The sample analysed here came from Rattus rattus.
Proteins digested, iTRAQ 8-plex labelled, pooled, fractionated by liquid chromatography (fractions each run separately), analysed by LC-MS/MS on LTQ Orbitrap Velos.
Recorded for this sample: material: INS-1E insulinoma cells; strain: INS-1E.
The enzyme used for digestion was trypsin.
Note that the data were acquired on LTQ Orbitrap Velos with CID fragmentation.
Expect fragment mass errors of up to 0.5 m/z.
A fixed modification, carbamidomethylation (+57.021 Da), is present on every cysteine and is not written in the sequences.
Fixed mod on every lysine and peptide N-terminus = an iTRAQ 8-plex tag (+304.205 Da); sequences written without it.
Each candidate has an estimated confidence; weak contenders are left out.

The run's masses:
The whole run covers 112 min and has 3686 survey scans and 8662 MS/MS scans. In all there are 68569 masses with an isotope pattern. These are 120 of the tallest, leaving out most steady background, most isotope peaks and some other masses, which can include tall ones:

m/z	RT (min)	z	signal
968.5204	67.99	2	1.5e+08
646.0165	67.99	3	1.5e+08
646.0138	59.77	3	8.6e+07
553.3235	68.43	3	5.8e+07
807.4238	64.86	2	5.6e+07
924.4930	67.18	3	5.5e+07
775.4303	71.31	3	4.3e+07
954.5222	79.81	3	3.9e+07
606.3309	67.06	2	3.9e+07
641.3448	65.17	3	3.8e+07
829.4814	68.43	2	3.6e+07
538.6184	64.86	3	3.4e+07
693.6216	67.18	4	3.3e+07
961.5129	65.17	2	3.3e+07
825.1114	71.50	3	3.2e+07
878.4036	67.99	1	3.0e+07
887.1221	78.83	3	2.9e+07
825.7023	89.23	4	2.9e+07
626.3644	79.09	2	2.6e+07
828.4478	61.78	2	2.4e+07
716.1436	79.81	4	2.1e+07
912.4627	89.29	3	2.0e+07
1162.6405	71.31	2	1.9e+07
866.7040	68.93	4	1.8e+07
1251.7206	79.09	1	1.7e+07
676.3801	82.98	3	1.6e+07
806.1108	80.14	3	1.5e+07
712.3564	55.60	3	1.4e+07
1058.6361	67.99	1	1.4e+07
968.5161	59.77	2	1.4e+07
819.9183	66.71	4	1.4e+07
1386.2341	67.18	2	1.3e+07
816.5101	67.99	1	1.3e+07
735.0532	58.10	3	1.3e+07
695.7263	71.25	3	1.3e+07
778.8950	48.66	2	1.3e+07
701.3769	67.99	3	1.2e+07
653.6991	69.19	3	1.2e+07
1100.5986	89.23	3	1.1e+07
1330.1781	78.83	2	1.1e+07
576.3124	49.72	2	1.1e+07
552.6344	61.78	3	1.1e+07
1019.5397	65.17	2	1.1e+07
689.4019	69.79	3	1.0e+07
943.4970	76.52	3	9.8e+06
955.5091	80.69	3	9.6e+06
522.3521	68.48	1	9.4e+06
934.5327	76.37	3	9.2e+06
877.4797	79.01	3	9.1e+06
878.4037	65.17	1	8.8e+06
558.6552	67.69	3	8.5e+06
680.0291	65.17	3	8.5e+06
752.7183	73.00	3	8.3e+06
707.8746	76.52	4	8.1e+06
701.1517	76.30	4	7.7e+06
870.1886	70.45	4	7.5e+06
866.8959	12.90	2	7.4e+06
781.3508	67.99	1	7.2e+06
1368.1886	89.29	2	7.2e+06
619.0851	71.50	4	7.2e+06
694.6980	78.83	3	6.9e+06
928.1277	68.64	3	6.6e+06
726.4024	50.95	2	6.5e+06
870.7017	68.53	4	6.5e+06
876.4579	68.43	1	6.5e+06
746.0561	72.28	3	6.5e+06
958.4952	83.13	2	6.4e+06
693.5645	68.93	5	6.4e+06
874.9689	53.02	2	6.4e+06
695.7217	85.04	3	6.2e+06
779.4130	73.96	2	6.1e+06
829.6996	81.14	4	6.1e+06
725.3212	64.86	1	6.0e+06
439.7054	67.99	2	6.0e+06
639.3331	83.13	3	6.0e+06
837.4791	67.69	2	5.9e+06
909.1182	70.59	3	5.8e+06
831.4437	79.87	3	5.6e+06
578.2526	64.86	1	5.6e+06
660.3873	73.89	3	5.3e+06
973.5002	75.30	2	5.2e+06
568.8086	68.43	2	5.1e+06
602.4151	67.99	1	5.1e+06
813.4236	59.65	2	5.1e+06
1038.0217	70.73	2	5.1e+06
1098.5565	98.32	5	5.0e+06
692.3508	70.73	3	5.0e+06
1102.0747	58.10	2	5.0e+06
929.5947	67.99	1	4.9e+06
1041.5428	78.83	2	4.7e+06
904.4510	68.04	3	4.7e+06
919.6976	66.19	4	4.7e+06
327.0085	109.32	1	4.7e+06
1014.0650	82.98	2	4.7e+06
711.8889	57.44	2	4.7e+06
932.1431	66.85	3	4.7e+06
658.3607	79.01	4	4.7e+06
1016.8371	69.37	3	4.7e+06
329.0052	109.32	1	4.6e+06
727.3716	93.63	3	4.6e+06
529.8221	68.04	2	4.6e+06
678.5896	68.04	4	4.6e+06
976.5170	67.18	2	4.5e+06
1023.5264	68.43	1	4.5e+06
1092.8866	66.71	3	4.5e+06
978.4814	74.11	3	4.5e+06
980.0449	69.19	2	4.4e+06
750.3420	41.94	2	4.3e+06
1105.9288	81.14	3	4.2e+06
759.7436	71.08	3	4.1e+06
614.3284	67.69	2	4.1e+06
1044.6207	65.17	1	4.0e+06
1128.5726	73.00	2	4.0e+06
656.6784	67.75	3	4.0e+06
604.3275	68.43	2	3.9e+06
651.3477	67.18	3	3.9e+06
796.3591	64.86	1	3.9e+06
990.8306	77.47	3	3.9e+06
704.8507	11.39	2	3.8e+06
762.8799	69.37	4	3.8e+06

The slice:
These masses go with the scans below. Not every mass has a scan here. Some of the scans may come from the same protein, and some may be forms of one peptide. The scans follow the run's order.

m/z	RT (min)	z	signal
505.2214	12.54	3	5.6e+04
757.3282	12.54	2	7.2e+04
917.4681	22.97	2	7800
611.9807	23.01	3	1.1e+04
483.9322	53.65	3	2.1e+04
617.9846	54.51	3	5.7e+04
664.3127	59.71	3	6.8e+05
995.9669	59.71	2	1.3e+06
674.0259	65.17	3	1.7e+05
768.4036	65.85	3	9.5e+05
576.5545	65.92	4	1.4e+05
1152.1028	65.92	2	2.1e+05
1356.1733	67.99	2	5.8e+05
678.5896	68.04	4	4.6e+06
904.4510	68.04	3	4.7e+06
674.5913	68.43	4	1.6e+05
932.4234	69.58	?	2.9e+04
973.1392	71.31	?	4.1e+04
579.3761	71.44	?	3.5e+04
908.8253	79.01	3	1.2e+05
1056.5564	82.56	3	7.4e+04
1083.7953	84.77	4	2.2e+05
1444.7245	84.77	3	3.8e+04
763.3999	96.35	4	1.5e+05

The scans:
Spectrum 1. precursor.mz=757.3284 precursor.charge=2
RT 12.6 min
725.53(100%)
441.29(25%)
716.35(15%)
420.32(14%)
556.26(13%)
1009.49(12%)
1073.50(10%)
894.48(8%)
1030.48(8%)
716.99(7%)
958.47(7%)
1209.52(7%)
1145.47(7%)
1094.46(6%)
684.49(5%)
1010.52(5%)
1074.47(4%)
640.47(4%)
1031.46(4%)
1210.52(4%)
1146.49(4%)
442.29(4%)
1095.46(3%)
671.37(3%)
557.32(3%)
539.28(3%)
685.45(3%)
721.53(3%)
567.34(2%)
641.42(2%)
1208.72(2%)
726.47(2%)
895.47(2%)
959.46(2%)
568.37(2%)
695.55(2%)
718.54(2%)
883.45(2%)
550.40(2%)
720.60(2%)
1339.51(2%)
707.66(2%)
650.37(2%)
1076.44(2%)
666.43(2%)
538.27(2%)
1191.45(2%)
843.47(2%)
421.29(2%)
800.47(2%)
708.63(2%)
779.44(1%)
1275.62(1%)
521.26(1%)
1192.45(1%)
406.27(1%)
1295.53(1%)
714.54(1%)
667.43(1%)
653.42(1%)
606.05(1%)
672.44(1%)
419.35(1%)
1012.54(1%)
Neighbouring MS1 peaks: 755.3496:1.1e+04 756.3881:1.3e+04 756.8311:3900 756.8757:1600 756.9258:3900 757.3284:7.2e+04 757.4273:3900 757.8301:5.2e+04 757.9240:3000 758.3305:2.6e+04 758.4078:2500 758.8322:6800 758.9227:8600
Assignments:
- 441.29: y3
- 556.26: y4
- 671.37: y5
- 1094.46: y8
- 420.32: b1
- 567.34: b2
- 843.47: b4
- 958.47: b5
- 1073.50: b6
- 1210.52: b7
- 421.29: b1 isotope
- 442.29: y3 isotope
- 557.32: y4 isotope
- 672.44: y5 isotope
- 959.46: b5 isotope
- 1074.47: b6 isotope
- 1095.46: y8 isotope
Best candidate: DFM[+15.9949]EDDHER
Conf.: confident, 99%
From: E3 ubiquitin-protein ligase (Ubr2, A0A8I5YBG5, Rattus norvegicus)

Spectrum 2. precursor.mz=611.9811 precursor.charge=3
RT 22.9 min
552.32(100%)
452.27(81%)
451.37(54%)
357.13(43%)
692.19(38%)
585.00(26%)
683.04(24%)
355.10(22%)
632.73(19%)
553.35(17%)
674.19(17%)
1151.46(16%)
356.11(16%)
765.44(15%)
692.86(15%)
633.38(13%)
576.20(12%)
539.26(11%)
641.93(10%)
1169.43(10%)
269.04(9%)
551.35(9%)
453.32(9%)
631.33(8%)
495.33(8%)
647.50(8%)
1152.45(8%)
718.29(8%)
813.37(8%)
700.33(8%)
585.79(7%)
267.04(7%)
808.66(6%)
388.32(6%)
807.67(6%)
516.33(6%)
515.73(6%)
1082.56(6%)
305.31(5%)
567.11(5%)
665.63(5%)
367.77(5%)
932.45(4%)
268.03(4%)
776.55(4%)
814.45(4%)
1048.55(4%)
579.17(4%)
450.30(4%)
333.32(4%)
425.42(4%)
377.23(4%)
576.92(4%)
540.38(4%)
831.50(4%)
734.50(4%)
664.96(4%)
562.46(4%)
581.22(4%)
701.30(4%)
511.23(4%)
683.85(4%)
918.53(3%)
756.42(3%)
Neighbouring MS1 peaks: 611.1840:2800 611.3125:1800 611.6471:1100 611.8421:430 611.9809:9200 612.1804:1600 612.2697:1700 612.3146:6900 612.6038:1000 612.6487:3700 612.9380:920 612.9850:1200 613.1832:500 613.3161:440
Assignments:
- 451.37: y1
- 552.32: y2
- 665.63: y3
- 452.27: b1
- 765.44: b4
- 1082.56: b7
- 1169.43: b8
- 641.93: b9^2+
- 647.50: y3-H2O
- 734.50: y4-H2O
- 683.04: y10-H2O^2+
- 1151.46: b8-H2O
- 576.20: b8-H2O^2+
- 632.73: b9-H2O^2+
- 692.19: y10^2+ or b10^2+
- 453.32: b1 isotope
- 553.35: y2 isotope
- 1152.45: b8-H2O isotope
Best candidate: M[+15.9949]PSESDDSLTK
Conf.: confident, 99%
From: Ral GTPase-activating protein subunit alpha-1 (Ralgapa1, O55007, Rattus norvegicus)

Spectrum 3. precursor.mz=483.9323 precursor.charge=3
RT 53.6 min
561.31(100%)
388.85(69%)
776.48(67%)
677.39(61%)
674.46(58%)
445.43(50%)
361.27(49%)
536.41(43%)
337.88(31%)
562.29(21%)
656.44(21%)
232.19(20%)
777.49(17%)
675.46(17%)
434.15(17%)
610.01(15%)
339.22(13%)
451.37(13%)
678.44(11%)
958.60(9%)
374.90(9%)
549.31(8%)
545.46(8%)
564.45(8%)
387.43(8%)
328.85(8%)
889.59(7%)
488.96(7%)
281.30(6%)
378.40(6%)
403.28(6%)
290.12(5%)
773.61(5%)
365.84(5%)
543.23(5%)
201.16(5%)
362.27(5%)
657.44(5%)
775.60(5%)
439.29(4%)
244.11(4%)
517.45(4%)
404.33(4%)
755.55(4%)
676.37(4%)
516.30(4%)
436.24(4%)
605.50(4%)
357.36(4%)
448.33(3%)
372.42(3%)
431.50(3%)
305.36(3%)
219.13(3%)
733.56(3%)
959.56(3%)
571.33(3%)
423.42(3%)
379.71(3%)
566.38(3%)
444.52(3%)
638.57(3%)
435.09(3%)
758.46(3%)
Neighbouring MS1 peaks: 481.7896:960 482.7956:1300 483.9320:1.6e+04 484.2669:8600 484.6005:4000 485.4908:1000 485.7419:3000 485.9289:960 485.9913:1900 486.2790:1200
Assignments:
- 232.19: y2
- 361.27: y3
- 561.31: y5
- 281.30: y5^2+
- 674.46: y6
- 337.88: y6^2+
- 773.61: y7
- 387.43: y7^2+
- 451.37: y8^2+
- 434.15: b1
- 549.31: b2
- 677.39: b3
- 339.22: b3^2+
- 776.48: b4
- 388.85: b4^2+
- 889.59: b5
- 445.43: b5^2+
- 488.96: b6^2+
- 545.46: b7^2+
- 610.01: b8^2+
- 656.44: y6-H2O
- 758.46: b4-H2O
- 958.60: b6-H2O
- 536.41: b7-H2O^2+
- 362.27: y3 isotope
- 435.09: b1 isotope
- 562.29: y5 isotope
- 675.46: y6 isotope
- 678.44: b3 isotope
- 777.49: b4 isotope
Best candidate: EDQVLSLEGR
Conf.: confident, 99%
From: Probable proline--tRNA ligase, mitochondrial (Pars2, Q5M7W7, Rattus norvegicus)

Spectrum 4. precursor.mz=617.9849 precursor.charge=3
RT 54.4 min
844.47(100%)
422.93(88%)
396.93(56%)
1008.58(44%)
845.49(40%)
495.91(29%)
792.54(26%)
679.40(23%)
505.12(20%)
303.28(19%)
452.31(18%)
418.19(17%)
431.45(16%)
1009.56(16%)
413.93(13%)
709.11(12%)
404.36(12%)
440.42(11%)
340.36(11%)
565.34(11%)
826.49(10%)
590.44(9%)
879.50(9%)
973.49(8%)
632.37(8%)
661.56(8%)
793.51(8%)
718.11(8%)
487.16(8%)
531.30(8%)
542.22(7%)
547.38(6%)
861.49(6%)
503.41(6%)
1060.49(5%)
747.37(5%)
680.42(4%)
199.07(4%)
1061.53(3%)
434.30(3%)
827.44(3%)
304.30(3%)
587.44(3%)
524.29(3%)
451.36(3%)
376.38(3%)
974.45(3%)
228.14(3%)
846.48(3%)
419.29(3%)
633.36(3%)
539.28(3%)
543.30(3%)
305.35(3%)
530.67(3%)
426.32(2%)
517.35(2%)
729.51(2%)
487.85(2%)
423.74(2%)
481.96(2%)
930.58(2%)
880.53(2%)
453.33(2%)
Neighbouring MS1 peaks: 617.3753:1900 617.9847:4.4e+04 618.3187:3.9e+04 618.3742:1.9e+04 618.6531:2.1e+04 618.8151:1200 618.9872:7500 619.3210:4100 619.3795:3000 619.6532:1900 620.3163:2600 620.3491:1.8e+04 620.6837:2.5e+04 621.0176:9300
Assignments: no assignments
Best candidate: unidentified

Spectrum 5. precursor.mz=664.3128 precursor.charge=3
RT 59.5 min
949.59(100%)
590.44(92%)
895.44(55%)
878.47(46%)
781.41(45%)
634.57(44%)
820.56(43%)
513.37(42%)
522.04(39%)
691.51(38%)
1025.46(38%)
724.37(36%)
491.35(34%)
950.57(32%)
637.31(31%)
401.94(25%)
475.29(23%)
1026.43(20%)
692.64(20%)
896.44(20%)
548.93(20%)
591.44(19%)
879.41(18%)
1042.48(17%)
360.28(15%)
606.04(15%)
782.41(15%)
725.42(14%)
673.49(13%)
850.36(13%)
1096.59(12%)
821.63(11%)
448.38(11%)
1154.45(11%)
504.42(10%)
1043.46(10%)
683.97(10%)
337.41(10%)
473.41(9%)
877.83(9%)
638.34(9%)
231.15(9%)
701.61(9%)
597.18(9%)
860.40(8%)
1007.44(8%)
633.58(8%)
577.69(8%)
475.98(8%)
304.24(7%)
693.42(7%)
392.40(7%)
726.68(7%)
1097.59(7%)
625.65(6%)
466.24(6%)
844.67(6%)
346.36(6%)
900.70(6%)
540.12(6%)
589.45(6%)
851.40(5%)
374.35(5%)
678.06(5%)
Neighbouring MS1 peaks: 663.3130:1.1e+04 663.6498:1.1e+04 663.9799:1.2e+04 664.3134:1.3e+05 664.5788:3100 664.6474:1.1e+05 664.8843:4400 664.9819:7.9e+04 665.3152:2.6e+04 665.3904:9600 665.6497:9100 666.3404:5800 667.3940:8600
Assignments:
- 304.24: y2
- 637.31: y4
- 724.37: y5
- 781.41: y6
- 895.44: y7
- 448.38: y7^2+
- 1042.48: y8
- 522.04: y8^2+
- 701.61: y11^2+
- 392.40: b1
- 491.35: b2
- 590.44: b3
- 691.51: b4
- 346.36: b4^2+
- 820.56: b5
- 949.59: b6
- 475.29: b6^2+
- 1096.59: b7
- 548.93: b7^2+
- 606.04: b8^2+
- 634.57: b9^2+
- 678.06: b10^2+
- 844.67: b12^2+
- 473.41: b2-H2O
- 673.49: b4-H2O
- 591.44: b3 isotope
- 638.34: y4 isotope
- 692.64: b4 isotope
- 725.42: y5 isotope
- 782.41: y6 isotope
- 821.63: b5 isotope
- 896.44: y7 isotope
- 950.57: b6 isotope
- 1043.46: y8 isotope
- 1097.59: b7 isotope
Best candidate: SVVTEEFNGSDW[+31.9898]ER
Conf.: probable, 90%
From: Centromere protein V (Cenpv, D4A9A3, Rattus norvegicus)

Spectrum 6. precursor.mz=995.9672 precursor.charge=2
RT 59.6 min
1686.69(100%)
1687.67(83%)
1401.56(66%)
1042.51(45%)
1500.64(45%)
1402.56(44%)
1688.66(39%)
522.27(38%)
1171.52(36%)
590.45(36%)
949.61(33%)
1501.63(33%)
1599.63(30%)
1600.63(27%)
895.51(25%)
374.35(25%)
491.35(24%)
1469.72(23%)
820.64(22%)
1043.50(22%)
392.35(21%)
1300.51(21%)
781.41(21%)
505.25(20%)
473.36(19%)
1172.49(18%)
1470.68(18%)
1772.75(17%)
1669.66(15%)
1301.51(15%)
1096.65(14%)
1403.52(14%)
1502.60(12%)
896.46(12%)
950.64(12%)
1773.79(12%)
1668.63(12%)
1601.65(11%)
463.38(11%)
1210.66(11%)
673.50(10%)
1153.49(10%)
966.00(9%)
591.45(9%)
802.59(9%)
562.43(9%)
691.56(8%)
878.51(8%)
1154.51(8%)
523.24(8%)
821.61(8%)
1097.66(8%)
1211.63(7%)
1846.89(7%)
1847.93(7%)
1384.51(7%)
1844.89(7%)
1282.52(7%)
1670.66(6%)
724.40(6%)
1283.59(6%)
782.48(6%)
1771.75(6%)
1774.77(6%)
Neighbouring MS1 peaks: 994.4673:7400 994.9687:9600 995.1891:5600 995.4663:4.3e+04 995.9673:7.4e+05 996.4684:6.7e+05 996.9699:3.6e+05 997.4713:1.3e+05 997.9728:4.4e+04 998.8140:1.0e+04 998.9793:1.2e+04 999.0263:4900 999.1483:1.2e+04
The same neutral mass as scan 5, in a different charge state and at about the same time. The peaks in common include that scan's b4, b5, b6, b7, y5, y6, y7 and y8.
Assignments:
- 522.27: y3
- 724.40: y5
- 781.41: y6
- 895.51: y7
- 1042.51: y8
- 1171.52: y9
- 1300.51: y10
- 1401.56: y11
- 1500.64: y12
- 1599.63: y13
- 392.35: b1
- 491.35: b2
- 590.45: b3
- 691.56: b4
- 820.64: b5
- 949.61: b6
- 1096.65: b7
- 1210.66: b8
- 1469.72: b11
- 505.25: y3-NH3
- 878.51: y7-NH3
- 1153.49: y9-H2O
- 1282.52: y10-H2O
- 1384.51: y11-NH3
- 473.36: b2-H2O
- 673.50: b4-H2O
- 802.59: b5-H2O
- 463.38: a2
- 562.43: a3
- 523.24: y3 isotope
- 591.45: b3 isotope
- 782.48: y6 isotope
- 821.61: b5 isotope
- 896.46: y7 isotope
- 950.64: b6 isotope
- 1043.50: y8 isotope
- 1097.66: b7 isotope
- 1172.49: y9 isotope
- 1211.63: b8 isotope
- 1301.51: y10 isotope
- 1402.56: y11 isotope
- 1470.68: b11 isotope
- 1501.63: y12 isotope
- 1600.63: y13 isotope
Best candidate: SVVTEEFNGSDW[+31.9898]ER
Conf.: probable, 90%
From: Centromere protein V (Cenpv, D4A9A3, Rattus norvegicus)

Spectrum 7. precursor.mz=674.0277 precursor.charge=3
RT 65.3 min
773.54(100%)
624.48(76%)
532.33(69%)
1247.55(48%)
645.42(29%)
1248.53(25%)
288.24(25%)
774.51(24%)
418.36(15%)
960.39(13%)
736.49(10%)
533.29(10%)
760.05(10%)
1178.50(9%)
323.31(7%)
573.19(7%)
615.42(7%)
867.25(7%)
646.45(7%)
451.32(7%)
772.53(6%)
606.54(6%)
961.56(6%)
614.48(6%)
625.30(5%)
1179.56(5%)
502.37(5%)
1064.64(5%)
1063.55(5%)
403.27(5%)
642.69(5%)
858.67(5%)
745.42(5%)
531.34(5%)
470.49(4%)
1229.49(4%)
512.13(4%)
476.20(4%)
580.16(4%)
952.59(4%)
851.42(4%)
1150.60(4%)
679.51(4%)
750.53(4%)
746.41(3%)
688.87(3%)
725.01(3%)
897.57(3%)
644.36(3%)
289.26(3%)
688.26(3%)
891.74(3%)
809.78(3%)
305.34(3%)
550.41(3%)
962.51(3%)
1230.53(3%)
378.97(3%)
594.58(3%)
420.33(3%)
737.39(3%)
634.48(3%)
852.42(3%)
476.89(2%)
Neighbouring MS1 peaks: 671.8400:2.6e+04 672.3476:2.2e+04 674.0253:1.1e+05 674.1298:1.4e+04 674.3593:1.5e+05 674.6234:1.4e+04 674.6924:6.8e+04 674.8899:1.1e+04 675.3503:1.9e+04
Assignments:
- 288.24: y2
- 403.27: y3
- 502.37: y4
- 736.49: y6
- 851.42: y7
- 952.59: y8
- 476.89: y8^2+
- 1150.60: y10
- 1247.55: y11
- 624.48: y11^2+
- 688.26: y12^2+
- 418.36: b1
- 532.33: b2
- 645.42: b3
- 773.54: b4
- 760.05: b11^2+
- 1063.55: y9-H2O
- 533.29: b2 isotope
- 646.45: b3 isotope
- 737.39: y6 isotope
- 774.51: b4 isotope
- 852.42: y7 isotope
- 1248.53: y11 isotope
Best candidate: LNIQPS[-18.0106]ETDYAVDIR
Conf.: possible, 60%
Runners-up: LNIQPSE[-18.0106]TDYAVDIR [unlikely, 20%]
Same sequence; the site is what is uncertain.
From: UDP-glucose:glycoprotein glucosyltransferase 1 (Uggt1, Q9JLA3, Rattus norvegicus)

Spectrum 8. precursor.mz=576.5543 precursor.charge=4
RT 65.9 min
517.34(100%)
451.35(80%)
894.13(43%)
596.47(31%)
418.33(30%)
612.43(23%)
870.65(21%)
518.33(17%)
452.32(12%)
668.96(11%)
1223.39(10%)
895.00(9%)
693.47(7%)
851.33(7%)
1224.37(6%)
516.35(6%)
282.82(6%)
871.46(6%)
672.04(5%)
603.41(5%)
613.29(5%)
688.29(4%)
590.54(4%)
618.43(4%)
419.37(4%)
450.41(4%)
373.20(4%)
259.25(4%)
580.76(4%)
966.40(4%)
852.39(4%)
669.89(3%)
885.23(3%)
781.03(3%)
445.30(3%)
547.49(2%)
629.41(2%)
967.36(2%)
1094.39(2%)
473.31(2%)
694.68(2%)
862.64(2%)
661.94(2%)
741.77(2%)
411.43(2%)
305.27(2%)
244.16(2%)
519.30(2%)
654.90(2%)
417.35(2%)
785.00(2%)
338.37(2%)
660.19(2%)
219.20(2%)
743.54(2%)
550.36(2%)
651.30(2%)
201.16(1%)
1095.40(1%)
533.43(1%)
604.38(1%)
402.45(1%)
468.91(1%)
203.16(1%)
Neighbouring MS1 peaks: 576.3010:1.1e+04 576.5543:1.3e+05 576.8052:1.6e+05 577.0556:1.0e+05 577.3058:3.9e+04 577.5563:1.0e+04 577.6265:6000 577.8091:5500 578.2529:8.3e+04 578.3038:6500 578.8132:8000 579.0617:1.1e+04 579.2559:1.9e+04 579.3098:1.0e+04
Assignments:
- 451.35: y1
- 282.82: y2^2+
- 693.47: y3
- 672.04: y8^2+
- 781.03: y9^2+
- 894.13: y11^2+
- 418.33: b1
- 517.34: b2
- 870.65: b11^2+
- 547.49: y2-NH3
- 596.47: b3-H2O
- 419.37: b1 isotope
- 452.32: y1 isotope
- 518.33: b2 isotope
Best candidate: IVPEW[+31.9898]QDYDQEIK
Conf.: probable, 85%
From: UDP-glucose:glycoprotein glucosyltransferase 1 (Uggt1, Q9JLA3, Rattus norvegicus)

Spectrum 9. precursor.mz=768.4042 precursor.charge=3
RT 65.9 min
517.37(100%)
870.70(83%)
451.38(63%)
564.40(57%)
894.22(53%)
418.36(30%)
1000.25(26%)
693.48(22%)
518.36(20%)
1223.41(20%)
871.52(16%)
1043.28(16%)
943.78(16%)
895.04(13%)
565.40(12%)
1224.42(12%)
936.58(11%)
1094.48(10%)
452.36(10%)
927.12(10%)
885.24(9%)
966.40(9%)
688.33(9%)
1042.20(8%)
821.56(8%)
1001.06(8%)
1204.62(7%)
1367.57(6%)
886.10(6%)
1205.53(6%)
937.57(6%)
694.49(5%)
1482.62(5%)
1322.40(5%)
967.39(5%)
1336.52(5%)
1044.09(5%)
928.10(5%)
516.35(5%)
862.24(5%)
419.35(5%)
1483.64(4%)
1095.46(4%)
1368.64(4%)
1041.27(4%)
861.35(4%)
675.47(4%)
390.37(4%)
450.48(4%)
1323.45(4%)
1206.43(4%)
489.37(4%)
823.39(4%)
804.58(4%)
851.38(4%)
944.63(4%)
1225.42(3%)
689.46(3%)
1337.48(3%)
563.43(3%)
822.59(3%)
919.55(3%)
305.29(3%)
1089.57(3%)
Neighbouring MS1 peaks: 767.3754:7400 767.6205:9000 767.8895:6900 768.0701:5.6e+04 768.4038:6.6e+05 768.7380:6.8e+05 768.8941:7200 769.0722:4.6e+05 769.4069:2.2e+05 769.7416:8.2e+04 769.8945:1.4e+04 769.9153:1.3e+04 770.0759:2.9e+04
The same neutral mass as scan 8, at another charge and at about the same time. Recurring here: that scan's b1, b2, b11^2+, y1, y3 and y11^2+.
Assignments:
- 451.38: y1
- 564.40: y2
- 693.48: y3
- 821.56: y4
- 936.58: y5
- 894.22: y11^2+
- 943.78: y12^2+
- 418.36: b1
- 517.37: b2
- 1089.57: b6
- 1204.62: b7
- 1482.62: b9
- 870.70: b11^2+
- 927.12: b12^2+
- 804.58: y4-NH3
- 919.55: y5-NH3
- 885.24: y11-H2O^2+
- 390.37: a1
- 489.37: a2
- 419.35: b1 isotope
- 452.36: y1 isotope
- 518.36: b2 isotope
- 565.40: y2 isotope
- 694.49: y3 isotope
- 822.59: y4 isotope
- 937.57: y5 isotope
- 1205.53: b7 isotope
- 1483.64: b9 isotope
Best candidate: IVPEW[+31.9898]QDYDQEIK
Conf.: probable, 85%
From: UDP-glucose:glycoprotein glucosyltransferase 1 (Uggt1, Q9JLA3, Rattus norvegicus)

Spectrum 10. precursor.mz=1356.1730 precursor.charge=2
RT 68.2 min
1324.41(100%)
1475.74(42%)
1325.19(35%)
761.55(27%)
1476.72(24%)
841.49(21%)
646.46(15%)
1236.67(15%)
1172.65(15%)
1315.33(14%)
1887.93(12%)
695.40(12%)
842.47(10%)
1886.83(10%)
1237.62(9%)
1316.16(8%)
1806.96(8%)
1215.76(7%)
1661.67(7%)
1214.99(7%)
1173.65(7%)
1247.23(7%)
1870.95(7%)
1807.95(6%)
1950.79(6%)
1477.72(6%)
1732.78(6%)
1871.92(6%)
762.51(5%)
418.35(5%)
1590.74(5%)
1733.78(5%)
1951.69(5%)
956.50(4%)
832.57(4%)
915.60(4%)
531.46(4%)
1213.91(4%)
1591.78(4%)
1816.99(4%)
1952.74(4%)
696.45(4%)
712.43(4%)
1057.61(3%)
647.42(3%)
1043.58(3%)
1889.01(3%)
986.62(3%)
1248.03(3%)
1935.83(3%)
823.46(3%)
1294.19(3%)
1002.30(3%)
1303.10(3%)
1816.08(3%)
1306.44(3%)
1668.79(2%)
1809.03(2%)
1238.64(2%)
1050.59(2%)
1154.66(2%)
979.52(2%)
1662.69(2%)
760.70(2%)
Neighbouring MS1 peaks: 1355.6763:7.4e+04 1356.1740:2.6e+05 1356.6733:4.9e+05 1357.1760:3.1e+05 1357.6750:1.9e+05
Assignments:
- 712.43: y5
- 841.49: y6
- 956.50: y7
- 1043.58: y8
- 1475.74: y9
- 1590.74: y10
- 1732.78: y12
- 418.35: b1
- 531.46: b2
- 646.46: b3
- 761.55: b4
- 832.57: b5
- 979.52: b6
- 1050.59: b7
- 1236.67: b9
- 1668.79: b10
- 1870.95: b12
- 695.40: y5-NH3
- 823.46: y6-H2O
- 647.42: b3 isotope
- 696.45: y5-NH3 isotope
- 762.51: b4 isotope
- 842.47: y6 isotope
- 1237.62: b9 isotope
- 1476.72: y9 isotope
- 1591.78: y10 isotope
- 1733.78: y12 isotope
- 1871.92: b12 isotope
Best candidate: LLDDAM[+15.9949]AADKSDEW[+31.9898]FATR
Conf.: probable, 85%
From: Glyoxalase domain-containing protein 4 (Glod4, Q5I0D1, Rattus norvegicus)

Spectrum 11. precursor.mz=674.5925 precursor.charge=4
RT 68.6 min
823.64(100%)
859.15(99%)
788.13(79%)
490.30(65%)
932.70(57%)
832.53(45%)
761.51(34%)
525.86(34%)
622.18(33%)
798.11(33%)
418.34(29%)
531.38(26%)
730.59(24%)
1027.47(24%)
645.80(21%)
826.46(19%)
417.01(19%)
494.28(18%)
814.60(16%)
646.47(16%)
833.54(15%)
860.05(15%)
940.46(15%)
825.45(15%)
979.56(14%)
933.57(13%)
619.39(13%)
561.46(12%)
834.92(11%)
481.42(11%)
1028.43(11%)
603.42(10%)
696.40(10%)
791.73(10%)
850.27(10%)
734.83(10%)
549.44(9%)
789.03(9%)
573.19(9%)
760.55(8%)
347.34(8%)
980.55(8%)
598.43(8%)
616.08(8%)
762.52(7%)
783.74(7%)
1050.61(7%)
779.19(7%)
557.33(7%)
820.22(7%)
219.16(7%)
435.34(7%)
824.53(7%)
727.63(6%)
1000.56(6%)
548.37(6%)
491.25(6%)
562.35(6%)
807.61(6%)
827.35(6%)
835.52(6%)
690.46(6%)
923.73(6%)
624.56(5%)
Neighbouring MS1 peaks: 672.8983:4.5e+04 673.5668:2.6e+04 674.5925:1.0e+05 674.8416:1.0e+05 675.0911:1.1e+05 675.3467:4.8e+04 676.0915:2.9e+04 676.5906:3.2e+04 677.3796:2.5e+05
Compared with scan 10, this peptide measures about 15.99 Da lighter. Recurring here: that scan's b1, b2, b3, b4, b5, b6 and b7. Moved by the same mass: scan 10's y5 to 696.40, y6 to 825.45, y7 to 940.46, y8 to 1027.47.
Assignments:
- 347.34: y3
- 494.28: y4
- 696.40: y5
- 825.45: y6
- 940.46: y7
- 1027.47: y8
- 730.59: y9^2+
- 788.13: y10^2+
- 823.64: y11^2+
- 549.44: y11^3+
- 859.15: y12^2+
- 573.19: y12^3+
- 932.70: y13^2+
- 622.18: y13^3+
- 645.80: y14^3+
- 418.34: b1
- 531.38: b2
- 646.47: b3
- 761.51: b4
- 832.53: b5
- 979.56: b6
- 490.30: b6^2+
- 1050.61: b7
- 561.46: b8^2+
- 834.92: b10^2+
- 1000.56: b13^2+
- 525.86: y10^3+ or b7^2+
- 814.60: y11-H2O^2+ or b5-H2O
- 762.52: b4 isotope
- 833.54: b5 isotope
- 980.55: b6 isotope
- 1028.43: y8 isotope
Best candidate: LLDDAM[+15.9949]AADKSDEW[+15.9949]FATR
Conf.: probable, 90%
From: Glyoxalase domain-containing protein 4 (Glod4, Q5I0D1, Rattus norvegicus)

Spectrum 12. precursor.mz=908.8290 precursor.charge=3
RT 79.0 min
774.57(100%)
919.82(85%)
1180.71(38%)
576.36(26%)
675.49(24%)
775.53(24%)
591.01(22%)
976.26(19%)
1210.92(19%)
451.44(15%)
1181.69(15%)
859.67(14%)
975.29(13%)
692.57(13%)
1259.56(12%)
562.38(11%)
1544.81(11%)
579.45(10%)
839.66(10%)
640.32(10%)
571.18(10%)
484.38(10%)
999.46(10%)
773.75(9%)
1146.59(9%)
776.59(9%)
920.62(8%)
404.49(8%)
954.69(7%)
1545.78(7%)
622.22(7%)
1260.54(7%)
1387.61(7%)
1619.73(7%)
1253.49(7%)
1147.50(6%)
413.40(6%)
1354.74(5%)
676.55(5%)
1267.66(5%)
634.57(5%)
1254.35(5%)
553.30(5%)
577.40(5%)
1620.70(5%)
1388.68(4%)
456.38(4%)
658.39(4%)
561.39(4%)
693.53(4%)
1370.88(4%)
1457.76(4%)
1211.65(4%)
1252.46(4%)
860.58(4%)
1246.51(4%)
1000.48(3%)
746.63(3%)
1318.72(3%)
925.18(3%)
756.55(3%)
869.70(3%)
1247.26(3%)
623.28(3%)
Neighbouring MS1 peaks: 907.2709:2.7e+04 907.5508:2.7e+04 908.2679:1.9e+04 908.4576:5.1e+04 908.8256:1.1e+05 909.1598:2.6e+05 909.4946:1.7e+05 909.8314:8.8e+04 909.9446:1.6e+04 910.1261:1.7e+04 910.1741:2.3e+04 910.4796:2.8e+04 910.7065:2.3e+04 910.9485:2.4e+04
Assignments:
- 774.57: y4
- 1457.76: y11
- 1544.81: y12
- 1180.71: b8
- 591.01: b8^2+
- 1267.66: b9
- 976.26: b16^2+
- 756.55: y4-H2O
- 775.53: y4 isotope
- 1181.69: b8 isotope
- 1545.78: y12 isotope
Best candidate: GTDECAIESIAM[+15.9949]AAIPIPKL
Conf.: possible, 45%
From: Dipeptidyl peptidase 1 (Ctsc, P80067, Rattus norvegicus), if the peptide is right

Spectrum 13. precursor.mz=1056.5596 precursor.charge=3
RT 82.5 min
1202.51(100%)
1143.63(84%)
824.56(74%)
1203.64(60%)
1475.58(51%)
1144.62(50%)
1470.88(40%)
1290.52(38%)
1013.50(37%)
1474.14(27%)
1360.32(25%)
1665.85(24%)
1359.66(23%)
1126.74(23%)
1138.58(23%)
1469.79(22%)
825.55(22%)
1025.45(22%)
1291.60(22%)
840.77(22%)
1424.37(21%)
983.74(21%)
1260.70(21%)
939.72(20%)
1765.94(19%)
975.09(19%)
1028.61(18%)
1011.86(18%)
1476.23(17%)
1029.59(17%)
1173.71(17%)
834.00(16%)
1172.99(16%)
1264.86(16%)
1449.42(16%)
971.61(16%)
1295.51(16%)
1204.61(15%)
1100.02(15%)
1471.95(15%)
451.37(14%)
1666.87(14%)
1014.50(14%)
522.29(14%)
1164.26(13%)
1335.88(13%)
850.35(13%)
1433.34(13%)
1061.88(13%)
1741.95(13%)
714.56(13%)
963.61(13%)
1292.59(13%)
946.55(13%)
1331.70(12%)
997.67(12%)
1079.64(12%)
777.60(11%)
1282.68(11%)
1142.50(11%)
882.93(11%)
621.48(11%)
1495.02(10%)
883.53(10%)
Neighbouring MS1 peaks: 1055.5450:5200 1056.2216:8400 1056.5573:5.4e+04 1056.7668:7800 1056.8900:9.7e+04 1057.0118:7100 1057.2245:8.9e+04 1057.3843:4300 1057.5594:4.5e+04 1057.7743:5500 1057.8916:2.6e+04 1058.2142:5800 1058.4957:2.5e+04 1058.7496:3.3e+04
Assignments:
- 451.37: y1
- 824.56: y4
- 971.61: y5
- 1028.61: y6
- 1143.63: y7
- 1290.52: y8
- 850.35: y12^2+
- 983.74: y15^2+
- 1202.51: b8
- 1469.79: b11
- 1665.85: b13
- 882.93: b14^2+
- 939.72: b15^2+
- 1013.50: b16^2+
- 1172.99: b19^2+
- 1359.66: b22^2+
- 1061.88: y17^2+ or b17-H2O^2+
- 825.55: y4 isotope
- 1144.62: y7 isotope
- 1203.64: b8 isotope
- 1291.60: y8 isotope
- 1666.87: b13 isotope
Best candidate: GYYEQTGVGPLPVVLFN[+0.9840]GM[+15.9949]PFEK
Conf.: likely, 70%
From: UDP-glucose:glycoprotein glucosyltransferase 1 (Uggt1, Q9JLA3, Rattus norvegicus), if the peptide is right

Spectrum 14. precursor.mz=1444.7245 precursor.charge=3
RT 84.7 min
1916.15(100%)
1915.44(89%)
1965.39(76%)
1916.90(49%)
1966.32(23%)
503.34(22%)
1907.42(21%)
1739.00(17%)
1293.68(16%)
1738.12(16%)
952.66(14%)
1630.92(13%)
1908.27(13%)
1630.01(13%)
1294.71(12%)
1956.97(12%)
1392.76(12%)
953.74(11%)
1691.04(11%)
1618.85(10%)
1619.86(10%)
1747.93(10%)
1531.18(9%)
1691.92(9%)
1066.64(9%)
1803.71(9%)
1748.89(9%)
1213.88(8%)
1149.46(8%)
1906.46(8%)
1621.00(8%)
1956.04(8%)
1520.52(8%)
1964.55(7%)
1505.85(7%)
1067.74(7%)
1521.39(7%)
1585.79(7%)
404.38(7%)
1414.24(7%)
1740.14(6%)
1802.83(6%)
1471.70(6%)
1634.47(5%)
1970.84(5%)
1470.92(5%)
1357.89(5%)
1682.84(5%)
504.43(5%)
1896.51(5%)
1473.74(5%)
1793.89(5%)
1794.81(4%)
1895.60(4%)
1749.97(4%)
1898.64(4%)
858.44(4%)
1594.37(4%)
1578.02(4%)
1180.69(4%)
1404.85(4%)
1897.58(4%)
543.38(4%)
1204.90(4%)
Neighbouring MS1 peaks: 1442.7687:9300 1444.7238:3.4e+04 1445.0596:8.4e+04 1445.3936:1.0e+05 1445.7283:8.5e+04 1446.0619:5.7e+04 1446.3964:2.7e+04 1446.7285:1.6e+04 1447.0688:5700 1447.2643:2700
Assignments:
- 543.38: y5
- 952.66: y9
- 1066.64: y10
- 1293.68: y12
- 1392.76: y13
- 1505.85: y14
- 1618.85: y15
- 1747.93: y16
- 1149.46: y20^2+
- 1213.88: y21^2+
- 1594.37: y28^2+
- 1630.01: y29^2+
- 1738.12: y31^2+
- 1802.83: y32^2+
- 1915.44: y34^2+
- 1965.39: y35^2+
- 404.38: b1
- 503.34: b2
- 858.44: b5
- 1473.74: b11
- 1357.89: b21^2+
- 1414.24: b22^2+
- 1470.92: b23^2+
- 1520.52: b24^2+
- 1691.04: b27^2+
- 1895.60: b31^2+
- 1906.46: y34-H2O^2+
- 1956.04: y35-H2O^2+
- 504.43: b2 isotope
- 953.74: y9 isotope
- 1067.74: y10 isotope
- 1294.71: y12 isotope
- 1619.86: y15 isotope
- 1748.89: y16 isotope
Best candidate: VVPEESEAQAEGCSEERTYEELLVNLNPIAQPLASR
Conf.: confident, 99%
From: H/ACA ribonucleoprotein complex subunit 2 (Nhp2, A6HE60, Rattus norvegicus)

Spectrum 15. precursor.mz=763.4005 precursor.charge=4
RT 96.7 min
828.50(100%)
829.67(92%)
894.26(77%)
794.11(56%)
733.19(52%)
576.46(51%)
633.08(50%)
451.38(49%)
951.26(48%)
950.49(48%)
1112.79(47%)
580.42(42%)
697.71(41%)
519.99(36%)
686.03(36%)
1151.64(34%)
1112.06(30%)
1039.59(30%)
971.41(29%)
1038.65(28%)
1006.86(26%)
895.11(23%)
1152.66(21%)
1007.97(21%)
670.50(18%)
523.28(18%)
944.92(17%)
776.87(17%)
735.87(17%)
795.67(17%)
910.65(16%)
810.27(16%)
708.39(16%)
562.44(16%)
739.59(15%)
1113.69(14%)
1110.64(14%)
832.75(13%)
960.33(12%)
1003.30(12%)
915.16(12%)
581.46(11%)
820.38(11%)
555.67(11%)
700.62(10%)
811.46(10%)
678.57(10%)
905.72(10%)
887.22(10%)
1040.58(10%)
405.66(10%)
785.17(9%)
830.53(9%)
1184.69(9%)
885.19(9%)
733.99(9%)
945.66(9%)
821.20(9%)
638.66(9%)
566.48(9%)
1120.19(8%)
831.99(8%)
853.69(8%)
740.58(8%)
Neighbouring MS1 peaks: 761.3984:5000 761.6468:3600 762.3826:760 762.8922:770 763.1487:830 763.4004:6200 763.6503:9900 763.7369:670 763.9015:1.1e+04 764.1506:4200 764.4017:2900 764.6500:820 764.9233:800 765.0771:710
Assignments:
- 451.38: y1
- 580.42: y2
- 708.39: y3
- 910.65: y5
- 1039.59: y6
- 1110.64: y7
- 686.03: y9^2+
- 794.11: y11^2+
- 894.26: y13^2+
- 950.49: y14^2+
- 1112.06: y17^2+
- 523.28: b1
- 670.50: b2
- 828.50: b4
- 1038.65: b6
- 1151.64: b7
- 733.19: b10^2+
- 971.41: b14^2+
- 562.44: y2-H2O
- 831.99: b12-H2O^2+
- 905.72: b13-H2O^2+
- 1006.86: b15^2+ or y15^2+
- 581.46: y2 isotope
- 1040.58: y6 isotope
- 1152.66: b7 isotope
Best candidate: W[+31.9898]FSAPLLLEASEFLAEDSQEK
Conf.: probable, 85%
From: UDP-glucose:glycoprotein glucosyltransferase 1 (Uggt1, Q9JLA3, Rattus norvegicus)

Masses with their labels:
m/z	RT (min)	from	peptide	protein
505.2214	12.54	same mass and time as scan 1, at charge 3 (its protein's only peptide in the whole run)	DFM[+15.9949]EDDHER	Ubr2 (rests on one peptide)
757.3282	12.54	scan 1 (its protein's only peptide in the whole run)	DFM[+15.9949]EDDHER	Ubr2 (rests on one peptide)
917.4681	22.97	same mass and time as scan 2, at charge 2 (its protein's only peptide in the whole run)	M[+15.9949]PSESDDSLTK	Ralgapa1 (rests on one peptide)
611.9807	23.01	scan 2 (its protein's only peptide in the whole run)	M[+15.9949]PSESDDSLTK	Ralgapa1 (rests on one peptide)
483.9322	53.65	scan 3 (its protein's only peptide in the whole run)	EDQVLSLEGR	Pars2 (rests on one peptide)
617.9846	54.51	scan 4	unknown	-
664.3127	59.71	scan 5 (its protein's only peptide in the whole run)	SVVTEEFNGSDW[+31.9898]ER	Cenpv (rests on one peptide)
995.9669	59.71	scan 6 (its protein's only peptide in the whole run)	SVVTEEFNGSDW[+31.9898]ER	Cenpv (rests on one peptide)
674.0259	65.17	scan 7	LNIQPS[-18.0106]ETDYAVDIR (site uncertain)	Uggt1
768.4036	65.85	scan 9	IVPEW[+31.9898]QDYDQEIK	Uggt1
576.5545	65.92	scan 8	IVPEW[+31.9898]QDYDQEIK	Uggt1
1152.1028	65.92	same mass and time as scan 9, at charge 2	IVPEW[+31.9898]QDYDQEIK	Uggt1
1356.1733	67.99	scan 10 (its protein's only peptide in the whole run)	LLDDAM[+15.9949]AADKSDEW[+31.9898]FATR	Glod4 (rests on one peptide)
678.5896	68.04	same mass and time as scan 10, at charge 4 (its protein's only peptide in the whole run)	LLDDAM[+15.9949]AADKSDEW[+31.9898]FATR	Glod4 (rests on one peptide)
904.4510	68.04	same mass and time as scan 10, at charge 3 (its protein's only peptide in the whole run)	LLDDAM[+15.9949]AADKSDEW[+31.9898]FATR	Glod4 (rests on one peptide)
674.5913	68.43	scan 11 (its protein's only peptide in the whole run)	LLDDAM[+15.9949]AADKSDEW[+15.9949]FATR	Glod4 (rests on one peptide)
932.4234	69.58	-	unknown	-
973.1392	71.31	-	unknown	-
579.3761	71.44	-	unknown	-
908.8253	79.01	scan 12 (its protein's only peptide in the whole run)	GTDECAIESIAM[+15.9949]AAIPIPKL (only a guess)	Ctsc, if the peptide is right (rests on one peptide)
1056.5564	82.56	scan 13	GYYEQTGVGPLPVVLFN[+0.9840]GM[+15.9949]PFEK (uncertain)	Uggt1, if the peptide is right
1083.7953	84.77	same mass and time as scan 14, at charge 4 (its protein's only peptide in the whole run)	VVPEESEAQAEGCSEERTYEELLVNLNPIAQPLASR	Nhp2 (rests on one peptide)
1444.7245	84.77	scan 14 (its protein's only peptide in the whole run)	VVPEESEAQAEGCSEERTYEELLVNLNPIAQPLASR	Nhp2 (rests on one peptide)
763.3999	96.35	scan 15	W[+31.9898]FSAPLLLEASEFLAEDSQEK	Uggt1

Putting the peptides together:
- Scans 7, 8, 9 and 15: 3 peptides of UDP-glucose:glycoprotein glucosyltransferase 1 (Uggt1, Q9JLA3, Rattus norvegicus). These scans cover residues 55-75, 440-454 and 1509-1521 of its 1551 residues. Scan 13 may belong here too.